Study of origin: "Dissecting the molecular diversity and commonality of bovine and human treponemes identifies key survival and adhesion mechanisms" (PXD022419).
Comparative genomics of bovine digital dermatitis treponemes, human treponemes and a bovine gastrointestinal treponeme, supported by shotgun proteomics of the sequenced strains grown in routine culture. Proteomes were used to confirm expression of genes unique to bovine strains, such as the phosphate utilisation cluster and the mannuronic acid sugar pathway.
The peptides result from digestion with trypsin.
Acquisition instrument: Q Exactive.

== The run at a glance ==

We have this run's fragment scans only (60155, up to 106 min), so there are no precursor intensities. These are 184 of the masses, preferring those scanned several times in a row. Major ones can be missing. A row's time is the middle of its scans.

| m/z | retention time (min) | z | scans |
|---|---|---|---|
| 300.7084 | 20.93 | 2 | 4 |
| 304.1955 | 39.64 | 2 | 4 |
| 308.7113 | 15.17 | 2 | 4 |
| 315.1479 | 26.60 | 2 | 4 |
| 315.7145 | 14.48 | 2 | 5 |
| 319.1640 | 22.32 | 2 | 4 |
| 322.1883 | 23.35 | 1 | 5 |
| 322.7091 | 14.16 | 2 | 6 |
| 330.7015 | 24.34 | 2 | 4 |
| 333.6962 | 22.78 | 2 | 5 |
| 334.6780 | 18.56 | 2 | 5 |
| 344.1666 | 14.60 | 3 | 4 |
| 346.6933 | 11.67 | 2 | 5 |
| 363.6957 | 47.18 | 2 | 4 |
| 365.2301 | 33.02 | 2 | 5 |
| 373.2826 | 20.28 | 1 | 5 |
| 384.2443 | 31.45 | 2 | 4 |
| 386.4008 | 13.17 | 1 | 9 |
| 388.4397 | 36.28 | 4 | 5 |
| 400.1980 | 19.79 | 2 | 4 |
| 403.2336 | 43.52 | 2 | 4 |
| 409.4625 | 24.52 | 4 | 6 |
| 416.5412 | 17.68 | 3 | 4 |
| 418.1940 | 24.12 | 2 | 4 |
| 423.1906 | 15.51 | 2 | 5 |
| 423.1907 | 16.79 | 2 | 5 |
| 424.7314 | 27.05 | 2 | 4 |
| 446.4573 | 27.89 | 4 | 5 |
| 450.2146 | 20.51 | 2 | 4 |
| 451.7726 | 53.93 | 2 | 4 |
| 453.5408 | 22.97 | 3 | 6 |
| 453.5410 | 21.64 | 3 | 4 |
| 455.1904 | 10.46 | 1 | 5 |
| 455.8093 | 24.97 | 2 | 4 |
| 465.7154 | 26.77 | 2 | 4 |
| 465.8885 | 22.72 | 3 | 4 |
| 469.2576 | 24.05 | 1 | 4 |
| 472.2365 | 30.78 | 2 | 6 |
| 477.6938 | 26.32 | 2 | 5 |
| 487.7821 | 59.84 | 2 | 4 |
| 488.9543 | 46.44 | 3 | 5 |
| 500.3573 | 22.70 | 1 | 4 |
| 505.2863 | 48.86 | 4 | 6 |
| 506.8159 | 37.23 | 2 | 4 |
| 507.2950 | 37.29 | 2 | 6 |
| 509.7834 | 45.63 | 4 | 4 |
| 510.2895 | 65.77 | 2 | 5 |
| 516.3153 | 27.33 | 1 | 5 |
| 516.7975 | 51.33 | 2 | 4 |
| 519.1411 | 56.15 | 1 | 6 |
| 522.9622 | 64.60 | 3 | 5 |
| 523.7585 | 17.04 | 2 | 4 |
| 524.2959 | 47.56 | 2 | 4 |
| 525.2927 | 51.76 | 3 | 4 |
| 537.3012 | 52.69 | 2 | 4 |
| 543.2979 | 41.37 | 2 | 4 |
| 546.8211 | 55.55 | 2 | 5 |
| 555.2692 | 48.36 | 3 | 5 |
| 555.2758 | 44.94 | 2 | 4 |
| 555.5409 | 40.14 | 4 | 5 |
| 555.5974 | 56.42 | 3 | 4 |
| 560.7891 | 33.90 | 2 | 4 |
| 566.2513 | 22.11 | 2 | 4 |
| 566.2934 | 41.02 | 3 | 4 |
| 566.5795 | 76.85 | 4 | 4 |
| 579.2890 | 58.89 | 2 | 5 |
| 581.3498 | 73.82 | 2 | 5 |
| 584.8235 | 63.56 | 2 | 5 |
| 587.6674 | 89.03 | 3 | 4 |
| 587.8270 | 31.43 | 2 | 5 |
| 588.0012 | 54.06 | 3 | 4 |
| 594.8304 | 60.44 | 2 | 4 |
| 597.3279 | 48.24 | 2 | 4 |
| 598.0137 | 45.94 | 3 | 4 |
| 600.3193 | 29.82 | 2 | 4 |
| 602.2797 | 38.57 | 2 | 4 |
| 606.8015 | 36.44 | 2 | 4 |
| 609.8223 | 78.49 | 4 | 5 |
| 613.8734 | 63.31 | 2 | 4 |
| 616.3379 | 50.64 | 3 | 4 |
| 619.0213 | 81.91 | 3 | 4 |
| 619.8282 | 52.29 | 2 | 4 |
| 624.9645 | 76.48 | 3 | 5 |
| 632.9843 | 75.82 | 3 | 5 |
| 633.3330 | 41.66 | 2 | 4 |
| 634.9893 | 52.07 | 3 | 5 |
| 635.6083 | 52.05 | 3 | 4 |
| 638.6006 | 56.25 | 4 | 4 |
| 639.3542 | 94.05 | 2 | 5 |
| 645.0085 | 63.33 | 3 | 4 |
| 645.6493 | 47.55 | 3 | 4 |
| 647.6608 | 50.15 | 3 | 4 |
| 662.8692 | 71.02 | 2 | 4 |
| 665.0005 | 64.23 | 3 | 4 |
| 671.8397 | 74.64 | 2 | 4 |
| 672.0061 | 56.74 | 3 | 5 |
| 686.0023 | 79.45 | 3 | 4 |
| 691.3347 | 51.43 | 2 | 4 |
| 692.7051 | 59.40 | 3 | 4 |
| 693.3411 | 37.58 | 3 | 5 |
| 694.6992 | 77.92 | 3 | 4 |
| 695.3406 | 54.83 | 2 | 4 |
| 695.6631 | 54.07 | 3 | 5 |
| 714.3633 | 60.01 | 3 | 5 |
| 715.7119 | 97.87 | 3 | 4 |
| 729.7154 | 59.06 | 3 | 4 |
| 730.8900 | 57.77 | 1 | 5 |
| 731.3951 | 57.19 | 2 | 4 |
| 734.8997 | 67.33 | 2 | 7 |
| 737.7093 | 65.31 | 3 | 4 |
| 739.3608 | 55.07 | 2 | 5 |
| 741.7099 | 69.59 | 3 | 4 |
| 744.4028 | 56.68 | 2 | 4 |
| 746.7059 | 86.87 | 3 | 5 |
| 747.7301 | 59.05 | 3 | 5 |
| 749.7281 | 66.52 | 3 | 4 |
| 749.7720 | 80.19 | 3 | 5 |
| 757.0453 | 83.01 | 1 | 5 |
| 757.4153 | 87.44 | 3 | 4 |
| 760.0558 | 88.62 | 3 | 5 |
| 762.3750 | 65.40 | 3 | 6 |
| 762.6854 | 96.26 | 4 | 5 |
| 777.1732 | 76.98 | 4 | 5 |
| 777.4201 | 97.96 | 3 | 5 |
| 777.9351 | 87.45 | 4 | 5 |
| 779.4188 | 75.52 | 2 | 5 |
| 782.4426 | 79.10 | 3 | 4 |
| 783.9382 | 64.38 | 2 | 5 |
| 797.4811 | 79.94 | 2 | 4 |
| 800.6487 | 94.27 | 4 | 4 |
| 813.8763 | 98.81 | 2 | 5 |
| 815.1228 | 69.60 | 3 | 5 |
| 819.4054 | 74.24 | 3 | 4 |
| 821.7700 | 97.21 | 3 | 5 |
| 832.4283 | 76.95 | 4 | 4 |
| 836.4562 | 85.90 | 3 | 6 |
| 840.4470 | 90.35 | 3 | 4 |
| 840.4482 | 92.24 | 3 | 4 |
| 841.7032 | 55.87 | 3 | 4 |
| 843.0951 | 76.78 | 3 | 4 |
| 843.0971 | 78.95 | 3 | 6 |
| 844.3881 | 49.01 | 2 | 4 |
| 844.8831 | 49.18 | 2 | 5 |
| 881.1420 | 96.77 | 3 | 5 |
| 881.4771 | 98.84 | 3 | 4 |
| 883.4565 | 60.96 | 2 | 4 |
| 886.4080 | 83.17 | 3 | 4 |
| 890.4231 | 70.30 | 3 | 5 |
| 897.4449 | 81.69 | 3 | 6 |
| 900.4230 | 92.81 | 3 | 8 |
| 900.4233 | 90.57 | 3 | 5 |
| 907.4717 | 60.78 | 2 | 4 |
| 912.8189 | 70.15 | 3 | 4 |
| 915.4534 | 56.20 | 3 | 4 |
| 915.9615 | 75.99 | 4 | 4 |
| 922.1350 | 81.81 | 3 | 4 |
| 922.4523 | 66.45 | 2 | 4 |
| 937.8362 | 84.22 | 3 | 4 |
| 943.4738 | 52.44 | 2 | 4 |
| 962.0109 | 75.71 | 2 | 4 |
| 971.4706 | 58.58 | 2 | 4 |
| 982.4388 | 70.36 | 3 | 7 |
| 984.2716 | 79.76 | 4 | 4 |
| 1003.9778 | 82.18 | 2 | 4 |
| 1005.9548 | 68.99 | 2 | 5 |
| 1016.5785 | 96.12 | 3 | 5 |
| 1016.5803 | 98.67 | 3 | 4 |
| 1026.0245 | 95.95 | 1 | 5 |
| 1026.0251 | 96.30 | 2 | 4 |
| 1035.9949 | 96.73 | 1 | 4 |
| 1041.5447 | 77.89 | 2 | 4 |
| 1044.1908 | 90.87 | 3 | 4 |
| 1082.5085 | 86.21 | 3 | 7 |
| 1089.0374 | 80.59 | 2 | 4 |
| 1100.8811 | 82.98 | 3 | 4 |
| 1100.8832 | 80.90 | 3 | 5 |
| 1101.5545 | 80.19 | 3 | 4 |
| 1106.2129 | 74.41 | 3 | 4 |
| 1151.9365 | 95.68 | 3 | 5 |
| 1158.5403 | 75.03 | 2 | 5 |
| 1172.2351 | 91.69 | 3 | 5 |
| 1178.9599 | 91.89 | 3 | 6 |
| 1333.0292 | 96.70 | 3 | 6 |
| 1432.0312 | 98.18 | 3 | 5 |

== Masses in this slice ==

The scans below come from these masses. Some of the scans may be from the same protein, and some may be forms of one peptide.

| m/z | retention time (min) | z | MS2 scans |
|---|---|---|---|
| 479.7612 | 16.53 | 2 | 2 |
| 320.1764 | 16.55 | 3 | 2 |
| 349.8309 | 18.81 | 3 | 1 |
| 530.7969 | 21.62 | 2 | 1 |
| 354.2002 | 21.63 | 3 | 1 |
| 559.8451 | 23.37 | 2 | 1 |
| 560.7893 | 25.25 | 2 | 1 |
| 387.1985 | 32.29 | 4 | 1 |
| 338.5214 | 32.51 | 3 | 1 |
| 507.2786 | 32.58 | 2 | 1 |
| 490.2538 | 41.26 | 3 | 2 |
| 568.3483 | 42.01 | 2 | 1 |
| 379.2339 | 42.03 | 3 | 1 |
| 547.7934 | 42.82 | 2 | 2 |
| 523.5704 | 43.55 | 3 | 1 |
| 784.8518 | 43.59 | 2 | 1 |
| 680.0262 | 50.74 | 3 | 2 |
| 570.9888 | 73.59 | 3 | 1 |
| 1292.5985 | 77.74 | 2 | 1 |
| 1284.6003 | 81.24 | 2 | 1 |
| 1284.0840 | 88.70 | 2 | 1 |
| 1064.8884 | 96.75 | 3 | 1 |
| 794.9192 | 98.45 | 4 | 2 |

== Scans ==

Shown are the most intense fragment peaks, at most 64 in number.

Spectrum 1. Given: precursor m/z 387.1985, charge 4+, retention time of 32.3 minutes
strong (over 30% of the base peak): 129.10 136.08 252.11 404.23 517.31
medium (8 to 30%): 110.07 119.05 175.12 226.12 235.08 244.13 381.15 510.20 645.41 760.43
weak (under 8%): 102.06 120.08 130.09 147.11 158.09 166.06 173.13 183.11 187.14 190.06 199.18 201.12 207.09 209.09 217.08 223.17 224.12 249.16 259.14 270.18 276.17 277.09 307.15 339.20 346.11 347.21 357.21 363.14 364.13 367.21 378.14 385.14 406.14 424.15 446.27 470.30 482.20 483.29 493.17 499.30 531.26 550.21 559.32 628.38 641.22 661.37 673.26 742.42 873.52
Peak assignments:
* 175.12 = y1
* 276.17 = y2
* 347.21 = y3
* 404.23 = y4
* 517.31 = y5
* 645.41 = y6
* 760.43 = y7
* 873.52 = y8
* 252.11 = b2
* 381.15 = b3
* 510.20 = b4
* 673.26 = b5
* 158.09 = y1-NH3
* 259.14 = y2-NH3
* 499.30 = y5-H2O
* 628.38 = y6-NH3
* 742.42 = y7-H2O
* 235.08 = b2-NH3
* 363.14 = b3-H2O
* 364.13 = b3-NH3
* 493.17 = b4-NH3
* 224.12 = a2
* 482.20 = a4
* 244.13 = DK internal
* 357.21 = LDK internal
* 470.30 = LDKL internal
* 102.06 = imm E
* 110.07 = imm H
* 136.08 = imm Y
Peptide matches:
- NHEEYLDKLGATR [confident]

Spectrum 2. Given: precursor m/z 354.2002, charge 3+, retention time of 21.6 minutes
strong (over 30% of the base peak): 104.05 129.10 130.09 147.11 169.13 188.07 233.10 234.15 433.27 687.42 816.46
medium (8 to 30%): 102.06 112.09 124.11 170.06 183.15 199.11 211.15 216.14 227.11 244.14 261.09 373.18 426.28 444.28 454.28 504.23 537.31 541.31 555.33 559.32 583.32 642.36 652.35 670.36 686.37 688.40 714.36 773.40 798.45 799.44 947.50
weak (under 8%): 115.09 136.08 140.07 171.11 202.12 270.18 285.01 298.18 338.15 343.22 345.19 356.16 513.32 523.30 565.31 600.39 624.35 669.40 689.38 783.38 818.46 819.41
Peak assignments:
* 147.11 = y1
* 234.15 = y2
* 444.28 = y4
* 600.39 = y5
* 687.42 = y6
* 816.46 = y7
* 947.50 = y8
* 714.36 = b6
* 129.10 = y1-H2O
* 130.09 = y1-NH3
* 216.14 = y2-H2O
* 798.45 = y7-H2O
* 686.37 = a6
* 298.18 = PLS internal
* 373.18 = ESR internal
* 454.28 = SRPL internal
* 504.23 = MESR internal
* 102.06 = imm E
* 104.05 = imm M
* 112.09 = imm R-NH3
Peptide matches:
- IMESRPLSK [confident]

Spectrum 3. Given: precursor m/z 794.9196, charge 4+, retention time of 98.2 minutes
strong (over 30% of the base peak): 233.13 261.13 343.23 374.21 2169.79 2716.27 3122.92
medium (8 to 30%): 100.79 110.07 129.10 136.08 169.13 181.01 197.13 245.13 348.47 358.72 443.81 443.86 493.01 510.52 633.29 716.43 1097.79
Peak assignments:
* 343.23 = y3
* 716.43 = y6
* 358.72 = y6²⁺
* 261.13 = b2
* 374.21 = b3
* 129.10 = y1-H2O
* 197.13 = b2-CH4SO
* 233.13 = a2
* 245.13 = LM internal
* 110.07 = imm H
* 136.08 = imm Y
Peptide matches:
- M(ox)LLEDYSQDVLMLMLHASALGLPYLPVK [possible]

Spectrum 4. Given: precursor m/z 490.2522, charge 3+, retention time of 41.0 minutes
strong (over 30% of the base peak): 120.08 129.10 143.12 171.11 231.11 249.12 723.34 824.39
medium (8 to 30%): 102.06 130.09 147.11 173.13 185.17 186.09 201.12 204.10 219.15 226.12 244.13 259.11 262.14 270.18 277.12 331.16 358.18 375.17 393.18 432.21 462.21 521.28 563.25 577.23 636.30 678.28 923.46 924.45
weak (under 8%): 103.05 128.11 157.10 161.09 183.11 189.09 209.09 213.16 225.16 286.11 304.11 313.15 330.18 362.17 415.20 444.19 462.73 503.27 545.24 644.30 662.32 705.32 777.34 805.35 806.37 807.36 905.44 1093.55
Peak assignments:
* 147.11 = y1
* 262.14 = y2
* 393.18 = y3
* 521.28 = y4
* 636.30 = y5
* 723.34 = y6
* 362.17 = y6²⁺
* 824.39 = y7
* 923.46 = y8
* 1093.55 = y10
* 277.12 = b2
* 129.10 = y1-H2O
* 130.09 = y1-NH3
* 244.13 = y2-H2O
* 375.17 = y3-H2O
* 503.27 = y4-H2O
* 705.32 = y6-H2O
* 806.37 = y7-H2O
* 807.36 = y7-NH3
* 905.44 = y8-H2O
* 259.11 = b2-H2O
* 358.18 = b3-H2O
* 415.20 = b4-H2O
* 102.06 = a1
* 249.12 = a2
* 143.12 = GI-CO internal
* 157.10 = VG internal
* 161.09 = TS-CO internal
* 171.11 = GI internal
* 173.13 = VT-CO internal
* 183.11 = VT-H2O internal
* 185.17 = IV-CO internal
* 189.09 = TS internal
* 201.12 = VT internal
* 213.16 = IV internal
* 270.18 = VGI internal
* 286.11 = TSD-H2O internal
* 304.11 = TSD internal
* 313.15 = SDK-H2O internal
* 331.16 = SDK internal
* 432.21 = TSDK internal
* 120.08 = imm F
Peptide matches:
- EFVGIVTSDKMDK [probable]
- EFVGLVTSDKMDK [unlikely]
Mass alone cannot separate the I and L versions.

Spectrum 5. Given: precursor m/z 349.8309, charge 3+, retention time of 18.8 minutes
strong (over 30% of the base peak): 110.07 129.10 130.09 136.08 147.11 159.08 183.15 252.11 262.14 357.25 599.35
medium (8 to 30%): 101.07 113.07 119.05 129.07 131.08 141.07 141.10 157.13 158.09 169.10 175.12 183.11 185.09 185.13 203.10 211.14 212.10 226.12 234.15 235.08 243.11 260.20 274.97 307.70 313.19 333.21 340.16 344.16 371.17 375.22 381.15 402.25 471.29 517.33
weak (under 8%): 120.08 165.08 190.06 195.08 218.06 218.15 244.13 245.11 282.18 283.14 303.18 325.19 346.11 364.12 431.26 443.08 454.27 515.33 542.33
Relative to scan 1, this peptide measures about 498.29 Da lighter. Shared peaks include that scan's b2 and b3. Shifted by that mass: that scan's y6 to 147.11 (y1 here), y7 to 262.14 (y2 here), y8 to 375.22 (y3 here).
Peak assignments:
* 147.11 = y1
* 262.14 = y2
* 375.22 = y3
* 252.11 = b2
* 381.15 = b3
* 129.10 = y1-H2O
* 130.09 = y1-NH3
* 244.13 = y2-H2O
* 245.11 = y2-NH3
* 235.08 = b2-NH3
* 364.12 = b3-NH3
* 344.16 = p-NH3³⁺
* 110.07 = imm H
* 136.08 = imm Y
Peptide matches:
- NHEEYLDK [confident]
Probably co-isolated: TGANPLK/2 at m/z 350.70, with b2 159.08, y2 260.20, y3 357.25, y4 471.29, y5 542.33, y6 599.35

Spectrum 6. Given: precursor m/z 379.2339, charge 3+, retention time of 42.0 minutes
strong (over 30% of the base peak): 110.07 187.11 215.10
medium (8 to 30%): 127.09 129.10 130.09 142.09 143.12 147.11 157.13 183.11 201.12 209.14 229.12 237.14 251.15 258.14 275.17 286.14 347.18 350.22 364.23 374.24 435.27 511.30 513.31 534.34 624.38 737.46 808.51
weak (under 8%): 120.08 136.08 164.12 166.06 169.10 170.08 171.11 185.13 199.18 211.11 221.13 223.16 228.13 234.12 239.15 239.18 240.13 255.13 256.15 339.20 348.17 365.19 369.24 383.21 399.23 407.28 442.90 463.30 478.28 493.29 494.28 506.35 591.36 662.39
Peak assignments:
* 147.11 = y1
* 275.17 = y2
* 374.24 = y3
* 511.30 = y4
* 256.15 = y4²⁺
* 624.38 = y5
* 737.46 = y6
* 369.24 = y6²⁺
* 808.51 = y7
* 229.12 = b2
* 399.23 = b4
* 129.10 = y1-H2O
* 130.09 = y1-NH3
* 258.14 = y2-NH3
* 493.29 = y4-H2O
* 494.28 = y4-NH3
* 211.11 = b2-H2O
* 201.12 = a2
* 286.14 = DVA internal
* 350.22 = IHV internal
* 364.23 = IIH internal
* 365.19 = HVQ internal
* 435.27 = AIIH internal
* 463.30 = IIHV internal
* 478.28 = IHVQ internal
* 110.07 = imm H
Peptide matches:
- LDVAIIHVQK [confident]

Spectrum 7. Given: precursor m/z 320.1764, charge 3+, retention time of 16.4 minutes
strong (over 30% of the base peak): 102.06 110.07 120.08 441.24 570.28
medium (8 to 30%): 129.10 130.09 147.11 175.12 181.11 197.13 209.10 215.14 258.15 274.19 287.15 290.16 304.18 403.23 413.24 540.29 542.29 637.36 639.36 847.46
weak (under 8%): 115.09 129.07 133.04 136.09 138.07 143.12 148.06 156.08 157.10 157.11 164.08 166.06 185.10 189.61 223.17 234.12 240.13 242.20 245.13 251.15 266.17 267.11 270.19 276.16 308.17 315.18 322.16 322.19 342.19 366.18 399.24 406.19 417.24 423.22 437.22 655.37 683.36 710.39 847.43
Peak assignments:
* 147.11 = y1
* 276.16 = y2
* 304.18 = b2
* 441.24 = b3
* 570.28 = b4
* 683.36 = b5
* 342.19 = b5²⁺
* 129.10 = y1-H2O
* 130.09 = y1-NH3
* 258.15 = y2-H2O
* 287.15 = b2-NH3
* 413.24 = a3
* 542.29 = a4
* 655.37 = a5
* 267.11 = HE internal
* 102.06 = imm E
* 110.07 = imm H
* 120.08 = imm F
Peptide matches:
- FRHEIEK [confident]
Probably co-isolated: IHAVHEVR/3 at m/z 320.85, with y1 175.12, b2 251.15, y2 274.19, y3 403.23, y4 540.29, y5 639.36, y6 710.39, y7 847.46

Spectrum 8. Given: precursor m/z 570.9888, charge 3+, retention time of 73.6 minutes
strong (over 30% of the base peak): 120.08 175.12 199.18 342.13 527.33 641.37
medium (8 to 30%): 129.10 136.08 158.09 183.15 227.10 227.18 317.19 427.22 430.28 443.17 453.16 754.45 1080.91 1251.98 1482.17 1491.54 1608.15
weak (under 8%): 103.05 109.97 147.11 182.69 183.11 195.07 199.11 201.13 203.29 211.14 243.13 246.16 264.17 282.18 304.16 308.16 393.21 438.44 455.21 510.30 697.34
Peak assignments:
* 175.12 = y1
* 246.16 = y2
* 317.19 = y3
* 430.28 = y4
* 527.33 = y5
* 264.17 = y5²⁺
* 641.37 = y6
* 754.45 = y7
* 227.18 = b2
* 697.34 = b6
* 158.09 = y1-NH3
* 510.30 = y5-NH3
* 199.18 = a2
* 183.15 = PI-CO internal
* 199.11 = EP-CO internal
* 211.14 = PI internal
* 227.10 = EP internal
* 243.13 = LE internal
* 282.18 = PIA internal
* 342.13 = PED internal
* 455.21 = PEDI internal
* 120.08 = imm F
Peptide matches:
- ILEPEDIFLNPIAAR [confident]

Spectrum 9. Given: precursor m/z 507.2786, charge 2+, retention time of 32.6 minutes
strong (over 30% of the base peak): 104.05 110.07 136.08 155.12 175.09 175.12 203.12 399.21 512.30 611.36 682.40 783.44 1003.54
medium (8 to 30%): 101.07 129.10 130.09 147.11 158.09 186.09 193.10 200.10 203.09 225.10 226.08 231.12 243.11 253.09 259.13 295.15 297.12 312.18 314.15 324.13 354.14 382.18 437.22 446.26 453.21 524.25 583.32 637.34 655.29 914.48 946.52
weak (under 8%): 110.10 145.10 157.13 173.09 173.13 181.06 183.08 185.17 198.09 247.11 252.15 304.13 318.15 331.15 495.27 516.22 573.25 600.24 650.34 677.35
Peak assignments:
* 147.11 = y1
* 446.26 = y4
* 583.32 = y5
* 783.44 = y7
* 914.48 = y8
* 231.12 = b2
* 318.15 = b3
* 129.10 = y1-H2O
* 130.09 = y1-NH3
* 203.12 = a2
* 324.13 = HDA internal
* 437.22 = LHDA internal
* 453.21 = SLHD internal
* 104.05 = imm M
* 110.07 = imm H
Peptide matches:
- VMSLHDAIK [confident]
Probably co-isolated: MAQNAGYTAVISHR/3 at m/z 506.92, with y1 175.12, b2 203.09, y2 312.18, b3 331.15, y3 399.21, y4 512.30, b5 516.22, b6 573.25, y5 611.36, y6 682.40, y8 946.52, y9 1003.54

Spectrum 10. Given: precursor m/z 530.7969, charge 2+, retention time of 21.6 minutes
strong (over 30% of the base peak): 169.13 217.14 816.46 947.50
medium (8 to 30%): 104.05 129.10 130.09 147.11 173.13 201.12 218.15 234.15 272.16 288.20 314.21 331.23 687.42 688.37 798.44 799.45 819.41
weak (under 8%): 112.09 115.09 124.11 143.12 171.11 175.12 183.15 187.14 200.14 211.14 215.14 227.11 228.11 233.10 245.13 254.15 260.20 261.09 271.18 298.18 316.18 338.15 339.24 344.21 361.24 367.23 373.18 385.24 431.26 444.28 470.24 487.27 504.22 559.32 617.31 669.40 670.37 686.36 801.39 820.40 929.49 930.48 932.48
Same neutral mass as scan 2, in a different charge state and at about the same time. The peaks in common include that scan's y1, y2, y4, y6, y7 and y8.
Peak assignments:
* 147.11 = y1
* 234.15 = y2
* 444.28 = y4
* 687.42 = y6
* 344.21 = y6²⁺
* 816.46 = y7
* 947.50 = y8
* 245.13 = b2
* 617.31 = b5
* 129.10 = y1-H2O
* 130.09 = y1-NH3
* 669.40 = y6-H2O
* 798.44 = y7-H2O
* 929.49 = y8-H2O
* 930.48 = y8-NH3
* 217.14 = a2
* 173.13 = LS-CO internal
* 183.15 = PL-CO internal
* 201.12 = LS internal
* 211.14 = PL internal
* 233.10 = ME-CO internal
* 261.09 = ME internal
* 298.18 = PLS internal
* 373.18 = ESR internal
* 470.24 = ESRP internal
* 504.22 = MESR internal
* 104.05 = imm M
* 112.09 = imm R-NH3
Peptide matches:
- IMESRPLSK [confident]

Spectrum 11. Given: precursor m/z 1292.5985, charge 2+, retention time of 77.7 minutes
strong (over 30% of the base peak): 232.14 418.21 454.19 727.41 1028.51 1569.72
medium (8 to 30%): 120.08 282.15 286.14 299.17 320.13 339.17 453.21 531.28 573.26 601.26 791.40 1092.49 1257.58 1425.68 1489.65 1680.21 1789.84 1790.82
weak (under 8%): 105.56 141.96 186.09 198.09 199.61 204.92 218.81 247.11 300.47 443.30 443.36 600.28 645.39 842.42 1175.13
Peak assignments:
* 232.14 = y2
* 418.21 = y4
* 531.28 = y5
* 791.40 = y7
* 1489.65 = y14
* 186.09 = b2
* 299.17 = b3
* 727.41 = y7-CH4SO
* 1028.51 = y9-CH4SO
* 1257.58 = y12-CH4SO
* 1425.68 = y14-CH4SO
* 282.15 = b3-NH3
* 339.17 = b4-NH3
* 453.21 = b5-H2O
* 454.19 = b5-NH3
* 600.28 = b6-H2O
* 601.26 = b6-NH3
* 286.14 = LGD internal
* 320.13 = GDF internal
* 120.08 = imm F
Peptide matches:
- QGLGDFIGYSGPAGGDWDM(ox)LIGEGR [probable]

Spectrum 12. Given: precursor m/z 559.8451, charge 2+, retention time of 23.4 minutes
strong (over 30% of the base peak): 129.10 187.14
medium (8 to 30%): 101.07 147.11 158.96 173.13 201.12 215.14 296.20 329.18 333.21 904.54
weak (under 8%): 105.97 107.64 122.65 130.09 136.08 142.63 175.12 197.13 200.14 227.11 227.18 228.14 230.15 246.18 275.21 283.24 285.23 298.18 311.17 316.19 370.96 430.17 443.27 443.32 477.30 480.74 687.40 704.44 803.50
Peak assignments:
* 147.11 = y1
* 275.21 = y2
* 477.30 = y4
* 704.44 = y6
* 803.50 = y7
* 904.54 = y8
* 215.14 = b2
* 316.19 = b3
* 129.10 = y1-H2O
* 130.09 = y1-NH3
* 687.40 = y6-NH3
* 197.13 = b2-H2O
* 298.18 = b3-H2O
* 187.14 = a2
* 173.13 = TV-CO internal
* 200.14 = VQ-CO internal
* 201.12 = TV internal
* 228.14 = VQ internal
* 230.15 = TK internal
* 311.17 = TVQ-H2O internal
* 329.18 = TVQ internal
* 101.07 = imm Q
Peptide matches:
- TITVQVTTKK [confident]

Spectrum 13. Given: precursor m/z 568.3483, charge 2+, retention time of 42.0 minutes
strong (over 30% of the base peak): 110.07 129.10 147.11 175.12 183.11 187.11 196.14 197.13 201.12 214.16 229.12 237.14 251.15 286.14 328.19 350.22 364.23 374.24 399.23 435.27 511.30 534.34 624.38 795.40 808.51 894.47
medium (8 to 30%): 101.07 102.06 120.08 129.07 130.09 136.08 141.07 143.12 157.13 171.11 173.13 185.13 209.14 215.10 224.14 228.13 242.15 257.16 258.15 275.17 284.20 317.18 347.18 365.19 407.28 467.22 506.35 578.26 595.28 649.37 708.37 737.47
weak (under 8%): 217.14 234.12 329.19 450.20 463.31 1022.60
The same neutral mass as scan 6, in a different charge state and at about the same time. The peaks in common include scan 6's b4, y1, y2, y3, y4, y5, y6 and y7.
Peak assignments:
* 147.11 = y1
* 275.17 = y2
* 374.24 = y3
* 511.30 = y4
* 624.38 = y5
* 737.47 = y6
* 808.51 = y7
* 1022.60 = y9
* 229.12 = b2
* 328.19 = b3
* 399.23 = b4
* 129.10 = y1-H2O
* 130.09 = y1-NH3
* 257.16 = y2-H2O
* 258.15 = y2-NH3
* 201.12 = a2
* 284.20 = VAI internal
* 286.14 = DVA internal
* 350.22 = IHV internal
* 364.23 = IIH internal
* 365.19 = HVQ internal
* 435.27 = AIIH internal
* 463.31 = IIHV internal
* 101.07 = imm Q
* 110.07 = imm H
Peptide matches:
- LDVAIIHVQK [confident]
Probably co-isolated: QLVSLQYER/2 at m/z 568.31, with y1 175.12, b2 242.15, y3 467.22, y4 595.28, y5 708.37, y6 795.40, y7 894.47

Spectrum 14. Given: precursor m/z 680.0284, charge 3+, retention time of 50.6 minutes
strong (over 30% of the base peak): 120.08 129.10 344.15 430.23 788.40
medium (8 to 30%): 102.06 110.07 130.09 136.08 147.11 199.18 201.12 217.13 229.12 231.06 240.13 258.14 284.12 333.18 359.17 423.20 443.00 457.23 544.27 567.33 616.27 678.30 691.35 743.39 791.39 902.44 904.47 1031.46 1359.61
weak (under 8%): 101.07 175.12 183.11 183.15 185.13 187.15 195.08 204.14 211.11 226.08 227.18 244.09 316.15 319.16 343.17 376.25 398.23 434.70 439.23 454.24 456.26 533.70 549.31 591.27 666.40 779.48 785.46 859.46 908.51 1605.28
Peak assignments:
* 147.11 = y1
* 333.18 = y3
* 430.23 = y4
* 544.27 = y5
* 691.35 = y6
* 788.40 = y7
* 902.44 = y8
* 1031.46 = y9
* 439.23 = b4
* 567.33 = b5
* 779.48 = b7
* 908.51 = b8
* 129.10 = y1-H2O
* 130.09 = y1-NH3
* 258.14 = y2-H2O
* 316.15 = y3-NH3
* 549.31 = b5-H2O
* 183.15 = a2
* 201.12 = VE-CO internal
* 211.11 = VE-H2O internal
* 226.08 = EN-H2O internal
* 229.12 = VE internal
* 244.09 = EN internal
* 284.12 = PGE internal
* 359.17 = NPF internal
* 454.24 = PNNK internal
* 666.40 = PNNKLV internal
* 102.06 = imm E
* 120.08 = imm F
Peptide matches:
- LPNNKLVEVENPFNPGEK [confident]
Probably co-isolated: DDLIIISGSQDGK/2 at m/z 680.85, with y2 204.14, b2 231.06, y3 319.16, b3 344.15, b4 457.23, y6 591.27, y8 791.39

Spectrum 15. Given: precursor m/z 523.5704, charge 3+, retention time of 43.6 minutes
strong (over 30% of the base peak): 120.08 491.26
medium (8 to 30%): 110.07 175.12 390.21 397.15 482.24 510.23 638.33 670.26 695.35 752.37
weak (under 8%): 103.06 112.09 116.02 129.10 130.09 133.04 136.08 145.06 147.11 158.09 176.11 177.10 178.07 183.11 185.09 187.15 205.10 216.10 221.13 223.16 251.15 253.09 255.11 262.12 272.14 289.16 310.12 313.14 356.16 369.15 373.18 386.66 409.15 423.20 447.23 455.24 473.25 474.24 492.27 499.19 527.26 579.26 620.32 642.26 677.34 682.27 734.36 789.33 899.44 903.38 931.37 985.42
Peak assignments:
* 175.12 = y1
* 289.16 = y2
* 390.21 = y3
* 491.26 = y4
* 638.33 = y5
* 695.35 = y6
* 752.37 = y7
* 899.44 = y8
* 145.06 = b2
* 397.15 = b4
* 510.23 = b5
* 670.26 = b6
* 931.37 = b9
* 158.09 = y1-NH3
* 272.14 = y2-NH3
* 373.18 = y3-NH3
* 473.25 = y4-H2O
* 474.24 = y4-NH3
* 620.32 = y5-H2O
* 677.34 = y6-H2O
* 734.36 = y7-H2O
* 369.15 = a4
* 482.24 = a5
* 642.26 = a6
* 903.38 = a9
* 177.10 = FG-CO internal
* 205.10 = FG internal
* 216.10 = TN internal
* 223.16 = HL-CO internal
* 251.15 = HL internal
* 253.09 = DH internal
* 262.12 = FGG internal
* 310.12 = GDH internal
* 423.20 = GDHL internal
* 110.07 = imm H
* 112.09 = imm R-NH3
* 120.08 = imm F
* 133.04 = imm C(cam)
Peptide matches:
- SGDHLC(cam)FGGFTTNR [confident]

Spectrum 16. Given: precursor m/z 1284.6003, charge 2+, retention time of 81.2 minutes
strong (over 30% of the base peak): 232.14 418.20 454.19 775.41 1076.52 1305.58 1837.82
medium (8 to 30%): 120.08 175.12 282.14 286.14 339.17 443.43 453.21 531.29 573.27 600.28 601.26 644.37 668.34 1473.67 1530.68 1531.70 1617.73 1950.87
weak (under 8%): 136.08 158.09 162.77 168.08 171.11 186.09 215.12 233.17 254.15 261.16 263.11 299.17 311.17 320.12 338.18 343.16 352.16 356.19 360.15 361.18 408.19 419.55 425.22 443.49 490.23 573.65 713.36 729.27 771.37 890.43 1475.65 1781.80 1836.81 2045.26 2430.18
Relative to scan 11, this peptide measures about 16.00 Da lighter. Recurring here: scan 11's b2, b3, y2, y4 and y5. Shifted by that mass: that scan's y7 to 775.41, y14 to 1473.67.
Peak assignments:
* 175.12 = y1
* 232.14 = y2
* 361.18 = y3
* 418.20 = y4
* 531.29 = y5
* 644.37 = y6
* 775.41 = y7
* 1076.52 = y9
* 1305.58 = y12
* 1473.67 = y14
* 1530.68 = y15
* 1617.73 = y16
* 1837.82 = y18
* 186.09 = b2
* 299.17 = b3
* 356.19 = b4
* 215.12 = y2-NH3
* 168.08 = b2-H2O
* 282.14 = b3-NH3
* 338.18 = b4-H2O
* 339.17 = b4-NH3
* 453.21 = b5-H2O
* 454.19 = b5-NH3
* 600.28 = b6-H2O
* 601.26 = b6-NH3
* 713.36 = b7-H2O
* 771.37 = b8-NH3
* 1475.65 = b16-NH3
* 158.09 = a2
* 171.11 = GL internal
* 233.17 = FI-CO internal
* 261.16 = FI internal
* 286.14 = LGD internal
* 320.12 = GDF internal
* 343.16 = GLGD internal
* 120.08 = imm F
* 136.08 = imm Y
Peptide matches:
- QGLGDFIGYSGPAGGDWDMLIGEGR [confident]

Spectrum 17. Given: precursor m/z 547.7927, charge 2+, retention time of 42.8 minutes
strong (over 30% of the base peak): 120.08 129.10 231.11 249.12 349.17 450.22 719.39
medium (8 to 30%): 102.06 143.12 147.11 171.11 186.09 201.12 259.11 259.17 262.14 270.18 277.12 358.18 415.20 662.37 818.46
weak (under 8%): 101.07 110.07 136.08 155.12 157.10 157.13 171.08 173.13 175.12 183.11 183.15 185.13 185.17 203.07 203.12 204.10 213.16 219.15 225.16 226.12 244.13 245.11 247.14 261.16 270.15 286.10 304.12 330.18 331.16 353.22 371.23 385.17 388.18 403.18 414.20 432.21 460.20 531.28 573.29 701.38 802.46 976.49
Compared with scan 4, this peptide measures about 374.16 Da lighter. Recurring here: scan 4's b2, y1 and y2. Shifted by that mass: that scan's y6 to 349.17 (y3 here), y7 to 450.22 (y4 here), y10 to 719.39 (y7 here).
Peak assignments:
* 147.11 = y1
* 262.14 = y2
* 349.17 = y3
* 450.22 = y4
* 662.37 = y6
* 719.39 = y7
* 818.46 = y8
* 277.12 = b2
* 129.10 = y1-H2O
* 244.13 = y2-H2O
* 245.11 = y2-NH3
* 331.16 = y3-H2O
* 432.21 = y4-H2O
* 531.28 = y5-H2O
* 701.38 = y7-H2O
* 259.11 = b2-H2O
* 358.18 = b3-H2O
* 415.20 = b4-H2O
* 102.06 = a1
* 249.12 = a2
* 143.12 = GI-CO internal
* 157.10 = VG internal
* 171.11 = GI internal
* 173.13 = VT-CO internal
* 183.11 = VT-H2O internal
* 185.17 = IV-CO internal
* 201.12 = VT internal
* 203.07 = SD internal
* 213.16 = IV internal
* 219.15 = FV-CO internal
* 247.14 = FV internal
* 270.18 = VGI internal
* 286.10 = TSD-H2O internal
* 304.12 = TSD internal
* 371.23 = GIVT internal
* 403.18 = VTSD internal
* 120.08 = imm F
Peptide matches:
- EFVGIVTSDK [probable]
- EFVGLVTSDK [unlikely]
Mass alone cannot separate the I and L versions.

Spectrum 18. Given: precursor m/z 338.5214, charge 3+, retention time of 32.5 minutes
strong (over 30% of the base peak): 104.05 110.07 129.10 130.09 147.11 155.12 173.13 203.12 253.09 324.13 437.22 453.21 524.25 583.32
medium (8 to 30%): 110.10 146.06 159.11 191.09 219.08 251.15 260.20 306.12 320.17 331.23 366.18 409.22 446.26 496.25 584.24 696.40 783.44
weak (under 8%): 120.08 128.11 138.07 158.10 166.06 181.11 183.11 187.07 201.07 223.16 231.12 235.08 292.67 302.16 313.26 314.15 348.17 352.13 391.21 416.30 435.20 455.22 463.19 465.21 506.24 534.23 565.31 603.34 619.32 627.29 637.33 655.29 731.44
Same neutral mass as scan 9, at another charge and at about the same time. Recurring here: that scan's b2, y1, y4, y5 and y7.
Peak assignments:
* 147.11 = y1
* 260.20 = y2
* 331.23 = y3
* 446.26 = y4
* 583.32 = y5
* 696.40 = y6
* 783.44 = y7
* 231.12 = b2
* 129.10 = y1-H2O
* 130.09 = y1-NH3
* 565.31 = y5-H2O
* 203.12 = a2
* 324.13 = HDA internal
* 366.18 = LHD internal
* 437.22 = LHDA internal
* 453.21 = SLHD internal
* 104.05 = imm M
* 110.07 = imm H
Peptide matches:
- VMSLHDAIK [confident]

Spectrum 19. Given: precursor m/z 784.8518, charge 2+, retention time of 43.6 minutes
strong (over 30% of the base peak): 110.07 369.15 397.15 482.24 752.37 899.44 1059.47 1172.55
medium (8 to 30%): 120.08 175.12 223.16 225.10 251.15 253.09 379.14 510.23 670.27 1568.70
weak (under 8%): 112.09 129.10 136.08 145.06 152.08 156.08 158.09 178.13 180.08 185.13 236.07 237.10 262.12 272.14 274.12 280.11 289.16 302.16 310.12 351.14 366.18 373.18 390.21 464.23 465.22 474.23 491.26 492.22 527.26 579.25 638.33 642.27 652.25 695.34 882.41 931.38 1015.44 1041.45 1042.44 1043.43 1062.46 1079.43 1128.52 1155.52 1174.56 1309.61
Same neutral mass as scan 15, at another charge and at about the same time. Recurring here: scan 15's y1, y2, y3, y4, y5, y6, y7 and y8.
Peak assignments:
* 175.12 = y1
* 289.16 = y2
* 390.21 = y3
* 491.26 = y4
* 638.33 = y5
* 695.34 = y6
* 752.37 = y7
* 899.44 = y8
* 1059.47 = y9
* 1172.55 = y10
* 1309.61 = y11
* 145.06 = b2
* 397.15 = b4
* 510.23 = b5
* 670.27 = b6
* 931.38 = b9
* 158.09 = y1-NH3
* 272.14 = y2-NH3
* 373.18 = y3-NH3
* 882.41 = y8-NH3
* 1042.44 = y9-NH3
* 1155.52 = y10-NH3
* 379.14 = b4-H2O
* 492.22 = b5-H2O
* 652.25 = b6-H2O
* 369.15 = a4
* 482.24 = a5
* 642.27 = a6
* 1568.70 = p
* 223.16 = HL-CO internal
* 225.10 = DH-CO internal
* 251.15 = HL internal
* 253.09 = DH internal
* 262.12 = FGG internal
* 274.12 = LC(cam) internal
* 310.12 = GDH internal
* 366.18 = DHL internal
* 112.09 = imm R-NH3
* 120.08 = imm F
Peptide matches:
- SGDHLC(cam)FGGFTTNR [confident]

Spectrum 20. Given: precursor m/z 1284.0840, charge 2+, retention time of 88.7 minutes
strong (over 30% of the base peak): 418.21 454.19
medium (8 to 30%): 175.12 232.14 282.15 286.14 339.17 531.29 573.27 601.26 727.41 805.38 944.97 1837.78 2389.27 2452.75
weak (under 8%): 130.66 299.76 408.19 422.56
Relative to scan 11, this peptide measures about 17.03 Da lighter. The peaks in common include that scan's y2, y4 and y5. Moved by the same mass: that scan's b3 to 282.15.
Peak assignments:
* 175.12 = y1
* 232.14 = y2
* 418.21 = y4
* 531.29 = y5
* 282.15 = b3
* 339.17 = b4
* 454.19 = b5
* 601.26 = b6
* 727.41 = y7-CH4SO
* 573.27 = a6
* 286.14 = LGD internal
Peptide matches:
- (pyro)-QGLGDFIGYSGPAGGDWDM(ox)LIGEGR [probable]

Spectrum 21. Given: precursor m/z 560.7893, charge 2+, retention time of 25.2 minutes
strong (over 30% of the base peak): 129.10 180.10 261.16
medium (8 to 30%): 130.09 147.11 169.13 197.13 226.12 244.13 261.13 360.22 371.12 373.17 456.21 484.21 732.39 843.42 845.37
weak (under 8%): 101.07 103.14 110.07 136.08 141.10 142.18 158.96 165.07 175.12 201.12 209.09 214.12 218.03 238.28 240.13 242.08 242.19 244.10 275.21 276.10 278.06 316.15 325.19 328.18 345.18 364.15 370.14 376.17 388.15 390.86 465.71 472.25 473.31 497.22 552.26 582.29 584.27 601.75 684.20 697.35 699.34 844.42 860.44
Peak assignments:
* 147.11 = y1
* 261.16 = y2
* 360.22 = y3
* 473.31 = y4
* 732.39 = y7
* 860.44 = y8
* 261.13 = b2
* 129.10 = y1-H2O
* 130.09 = y1-NH3
* 244.13 = y2-NH3
* 843.42 = y8-NH3
* 197.13 = b2-CH4SO
* 325.19 = b3-CH4SO
* 584.27 = b6-CH4SO
* 697.35 = b7-CH4SO
* 316.15 = SDL internal
* 373.17 = GSDL internal
* 388.15 = QGSD internal
* 101.07 = imm Q
Peptide matches:
- LM(ox)QGSDLVNK [confident]

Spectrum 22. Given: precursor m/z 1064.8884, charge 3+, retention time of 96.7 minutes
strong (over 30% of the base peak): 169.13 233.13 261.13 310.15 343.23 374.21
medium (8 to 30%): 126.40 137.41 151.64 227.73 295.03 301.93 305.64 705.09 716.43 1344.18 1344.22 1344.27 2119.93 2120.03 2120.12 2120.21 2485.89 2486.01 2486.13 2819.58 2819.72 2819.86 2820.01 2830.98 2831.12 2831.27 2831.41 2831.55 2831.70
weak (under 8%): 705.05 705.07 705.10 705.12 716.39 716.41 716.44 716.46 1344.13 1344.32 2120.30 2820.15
Peak assignments:
* 343.23 = y3
* 716.43 = y6
* 261.13 = b2
* 374.21 = b3
* 233.13 = a2
Peptide matches:
- M(ox)LLEDYSQDVLMLM(ox)LHASALGLPYLPVK [unlikely]
- M(ox)LLEDYSQDVLM(ox)LMLHASALGLPYLPVK [unlikely]
The site of the modification is ambiguous.

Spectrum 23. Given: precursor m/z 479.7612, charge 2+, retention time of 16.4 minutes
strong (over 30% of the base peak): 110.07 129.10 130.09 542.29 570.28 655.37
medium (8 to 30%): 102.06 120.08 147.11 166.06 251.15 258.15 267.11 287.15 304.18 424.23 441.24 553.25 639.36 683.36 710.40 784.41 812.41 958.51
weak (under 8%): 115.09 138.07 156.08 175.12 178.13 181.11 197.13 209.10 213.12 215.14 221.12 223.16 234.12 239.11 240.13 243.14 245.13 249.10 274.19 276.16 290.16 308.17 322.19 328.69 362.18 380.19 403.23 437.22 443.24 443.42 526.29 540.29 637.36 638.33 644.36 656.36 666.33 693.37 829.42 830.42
Same neutral mass as scan 7, at another charge and at about the same time. Shared peaks include scan 7's b2, b3, b4, b5, y1 and y2.
Peak assignments:
* 147.11 = y1
* 276.16 = y2
* 304.18 = b2
* 441.24 = b3
* 570.28 = b4
* 683.36 = b5
* 812.41 = b6
* 129.10 = y1-H2O
* 130.09 = y1-NH3
* 258.15 = y2-H2O
* 287.15 = b2-NH3
* 553.25 = b4-NH3
* 666.33 = b5-NH3
* 542.29 = a4
* 655.37 = a5
* 784.41 = a6
* 958.51 = p
* 215.14 = EI-CO internal
* 239.11 = HE-CO internal
* 243.14 = EI internal
* 249.10 = HE-H2O internal
* 267.11 = HE internal
* 362.18 = HEI-H2O internal
* 380.19 = HEI internal
* 102.06 = imm E
* 110.07 = imm H
* 120.08 = imm F
Peptide matches:
- FRHEIEK [confident]

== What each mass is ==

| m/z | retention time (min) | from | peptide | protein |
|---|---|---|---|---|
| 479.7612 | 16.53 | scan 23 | FRHEIEK | CoA transferase subunit A (A0AAE6M768) |
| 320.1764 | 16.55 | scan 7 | FRHEIEK | CoA transferase subunit A (A0AAE6M768) |
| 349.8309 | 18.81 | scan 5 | NHEEYLDK | CoA transferase subunit A (A0AAE6M768) |
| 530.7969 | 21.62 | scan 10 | IMESRPLSK | rpsQ |
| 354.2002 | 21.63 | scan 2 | IMESRPLSK | rpsQ |
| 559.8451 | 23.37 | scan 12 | TITVQVTTKK | rpsQ |
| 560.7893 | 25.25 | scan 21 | LM(ox)QGSDLVNK | CoA transferase subunit A (A0AAE6M768) |
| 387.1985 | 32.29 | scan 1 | NHEEYLDKLGATR | CoA transferase subunit A (A0AAE6M768) |
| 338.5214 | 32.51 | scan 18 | VMSLHDAIK | CoA transferase subunit A (A0AAE6M768) |
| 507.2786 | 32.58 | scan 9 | VMSLHDAIK | CoA transferase subunit A (A0AAE6M768) |
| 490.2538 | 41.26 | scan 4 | EFVGIVTSDKMDK | rpsQ |
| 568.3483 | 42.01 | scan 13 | LDVAIIHVQK | CoA transferase subunit A (A0AAE6M768) |
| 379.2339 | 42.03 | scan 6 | LDVAIIHVQK | CoA transferase subunit A (A0AAE6M768) |
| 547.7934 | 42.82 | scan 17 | EFVGIVTSDK | rpsQ |
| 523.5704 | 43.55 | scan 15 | SGDHLC(cam)FGGFTTNR | CoA transferase subunit A (A0AAE6M768) |
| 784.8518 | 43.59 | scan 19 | SGDHLC(cam)FGGFTTNR | CoA transferase subunit A (A0AAE6M768) |
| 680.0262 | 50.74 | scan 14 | LPNNKLVEVENPFNPGEK | CoA transferase subunit A (A0AAE6M768) |
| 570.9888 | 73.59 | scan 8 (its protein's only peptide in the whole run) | ILEPEDIFLNPIAAR | NlpC/P60 family protein (A0A0B7GUJ5) (rests on one peptide) |
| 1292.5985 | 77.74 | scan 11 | QGLGDFIGYSGPAGGDWDM(ox)LIGEGR | CoA transferase subunit A (A0AAE6M768) |
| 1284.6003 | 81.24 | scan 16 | QGLGDFIGYSGPAGGDWDMLIGEGR | CoA transferase subunit A (A0AAE6M768) |
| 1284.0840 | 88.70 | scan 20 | (pyro)-QGLGDFIGYSGPAGGDWDM(ox)LIGEGR | CoA transferase subunit A (A0AAE6M768) |
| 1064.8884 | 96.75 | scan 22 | M(ox)LLEDYSQDVLMLM(ox)LHASALGLPYLPVK (only a guess) | CoA transferase subunit A (A0AAE6M768), if the peptide is right |
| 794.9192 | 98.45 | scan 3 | M(ox)LLEDYSQDVLMLMLHASALGLPYLPVK (uncertain) | CoA transferase subunit A (A0AAE6M768), if the peptide is right |

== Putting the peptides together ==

- Scans 1, 5, 6, 7, 9, 11, 13, 14, 15, 16, 18, 19, 20, 21 and 23: 9 peptides of CoA transferase subunit A (FUT82_03415, A0AAE6M768, Treponema phagedenis). These scans cover residues 4-12, 17-30, 42-66, 87-93, 125-134, 148-165, 174-183 and 288-300 of its 321 residues. Scans 3 and 22 may belong here too.
- Scans 2, 4, 10, 12 and 17: 4 peptides of Small ribosomal subunit protein uS17 (rpsQ, A0A0B7H043, Treponema phagedenis). These scans cover residues 14-36 and 68-76 of its 90 residues.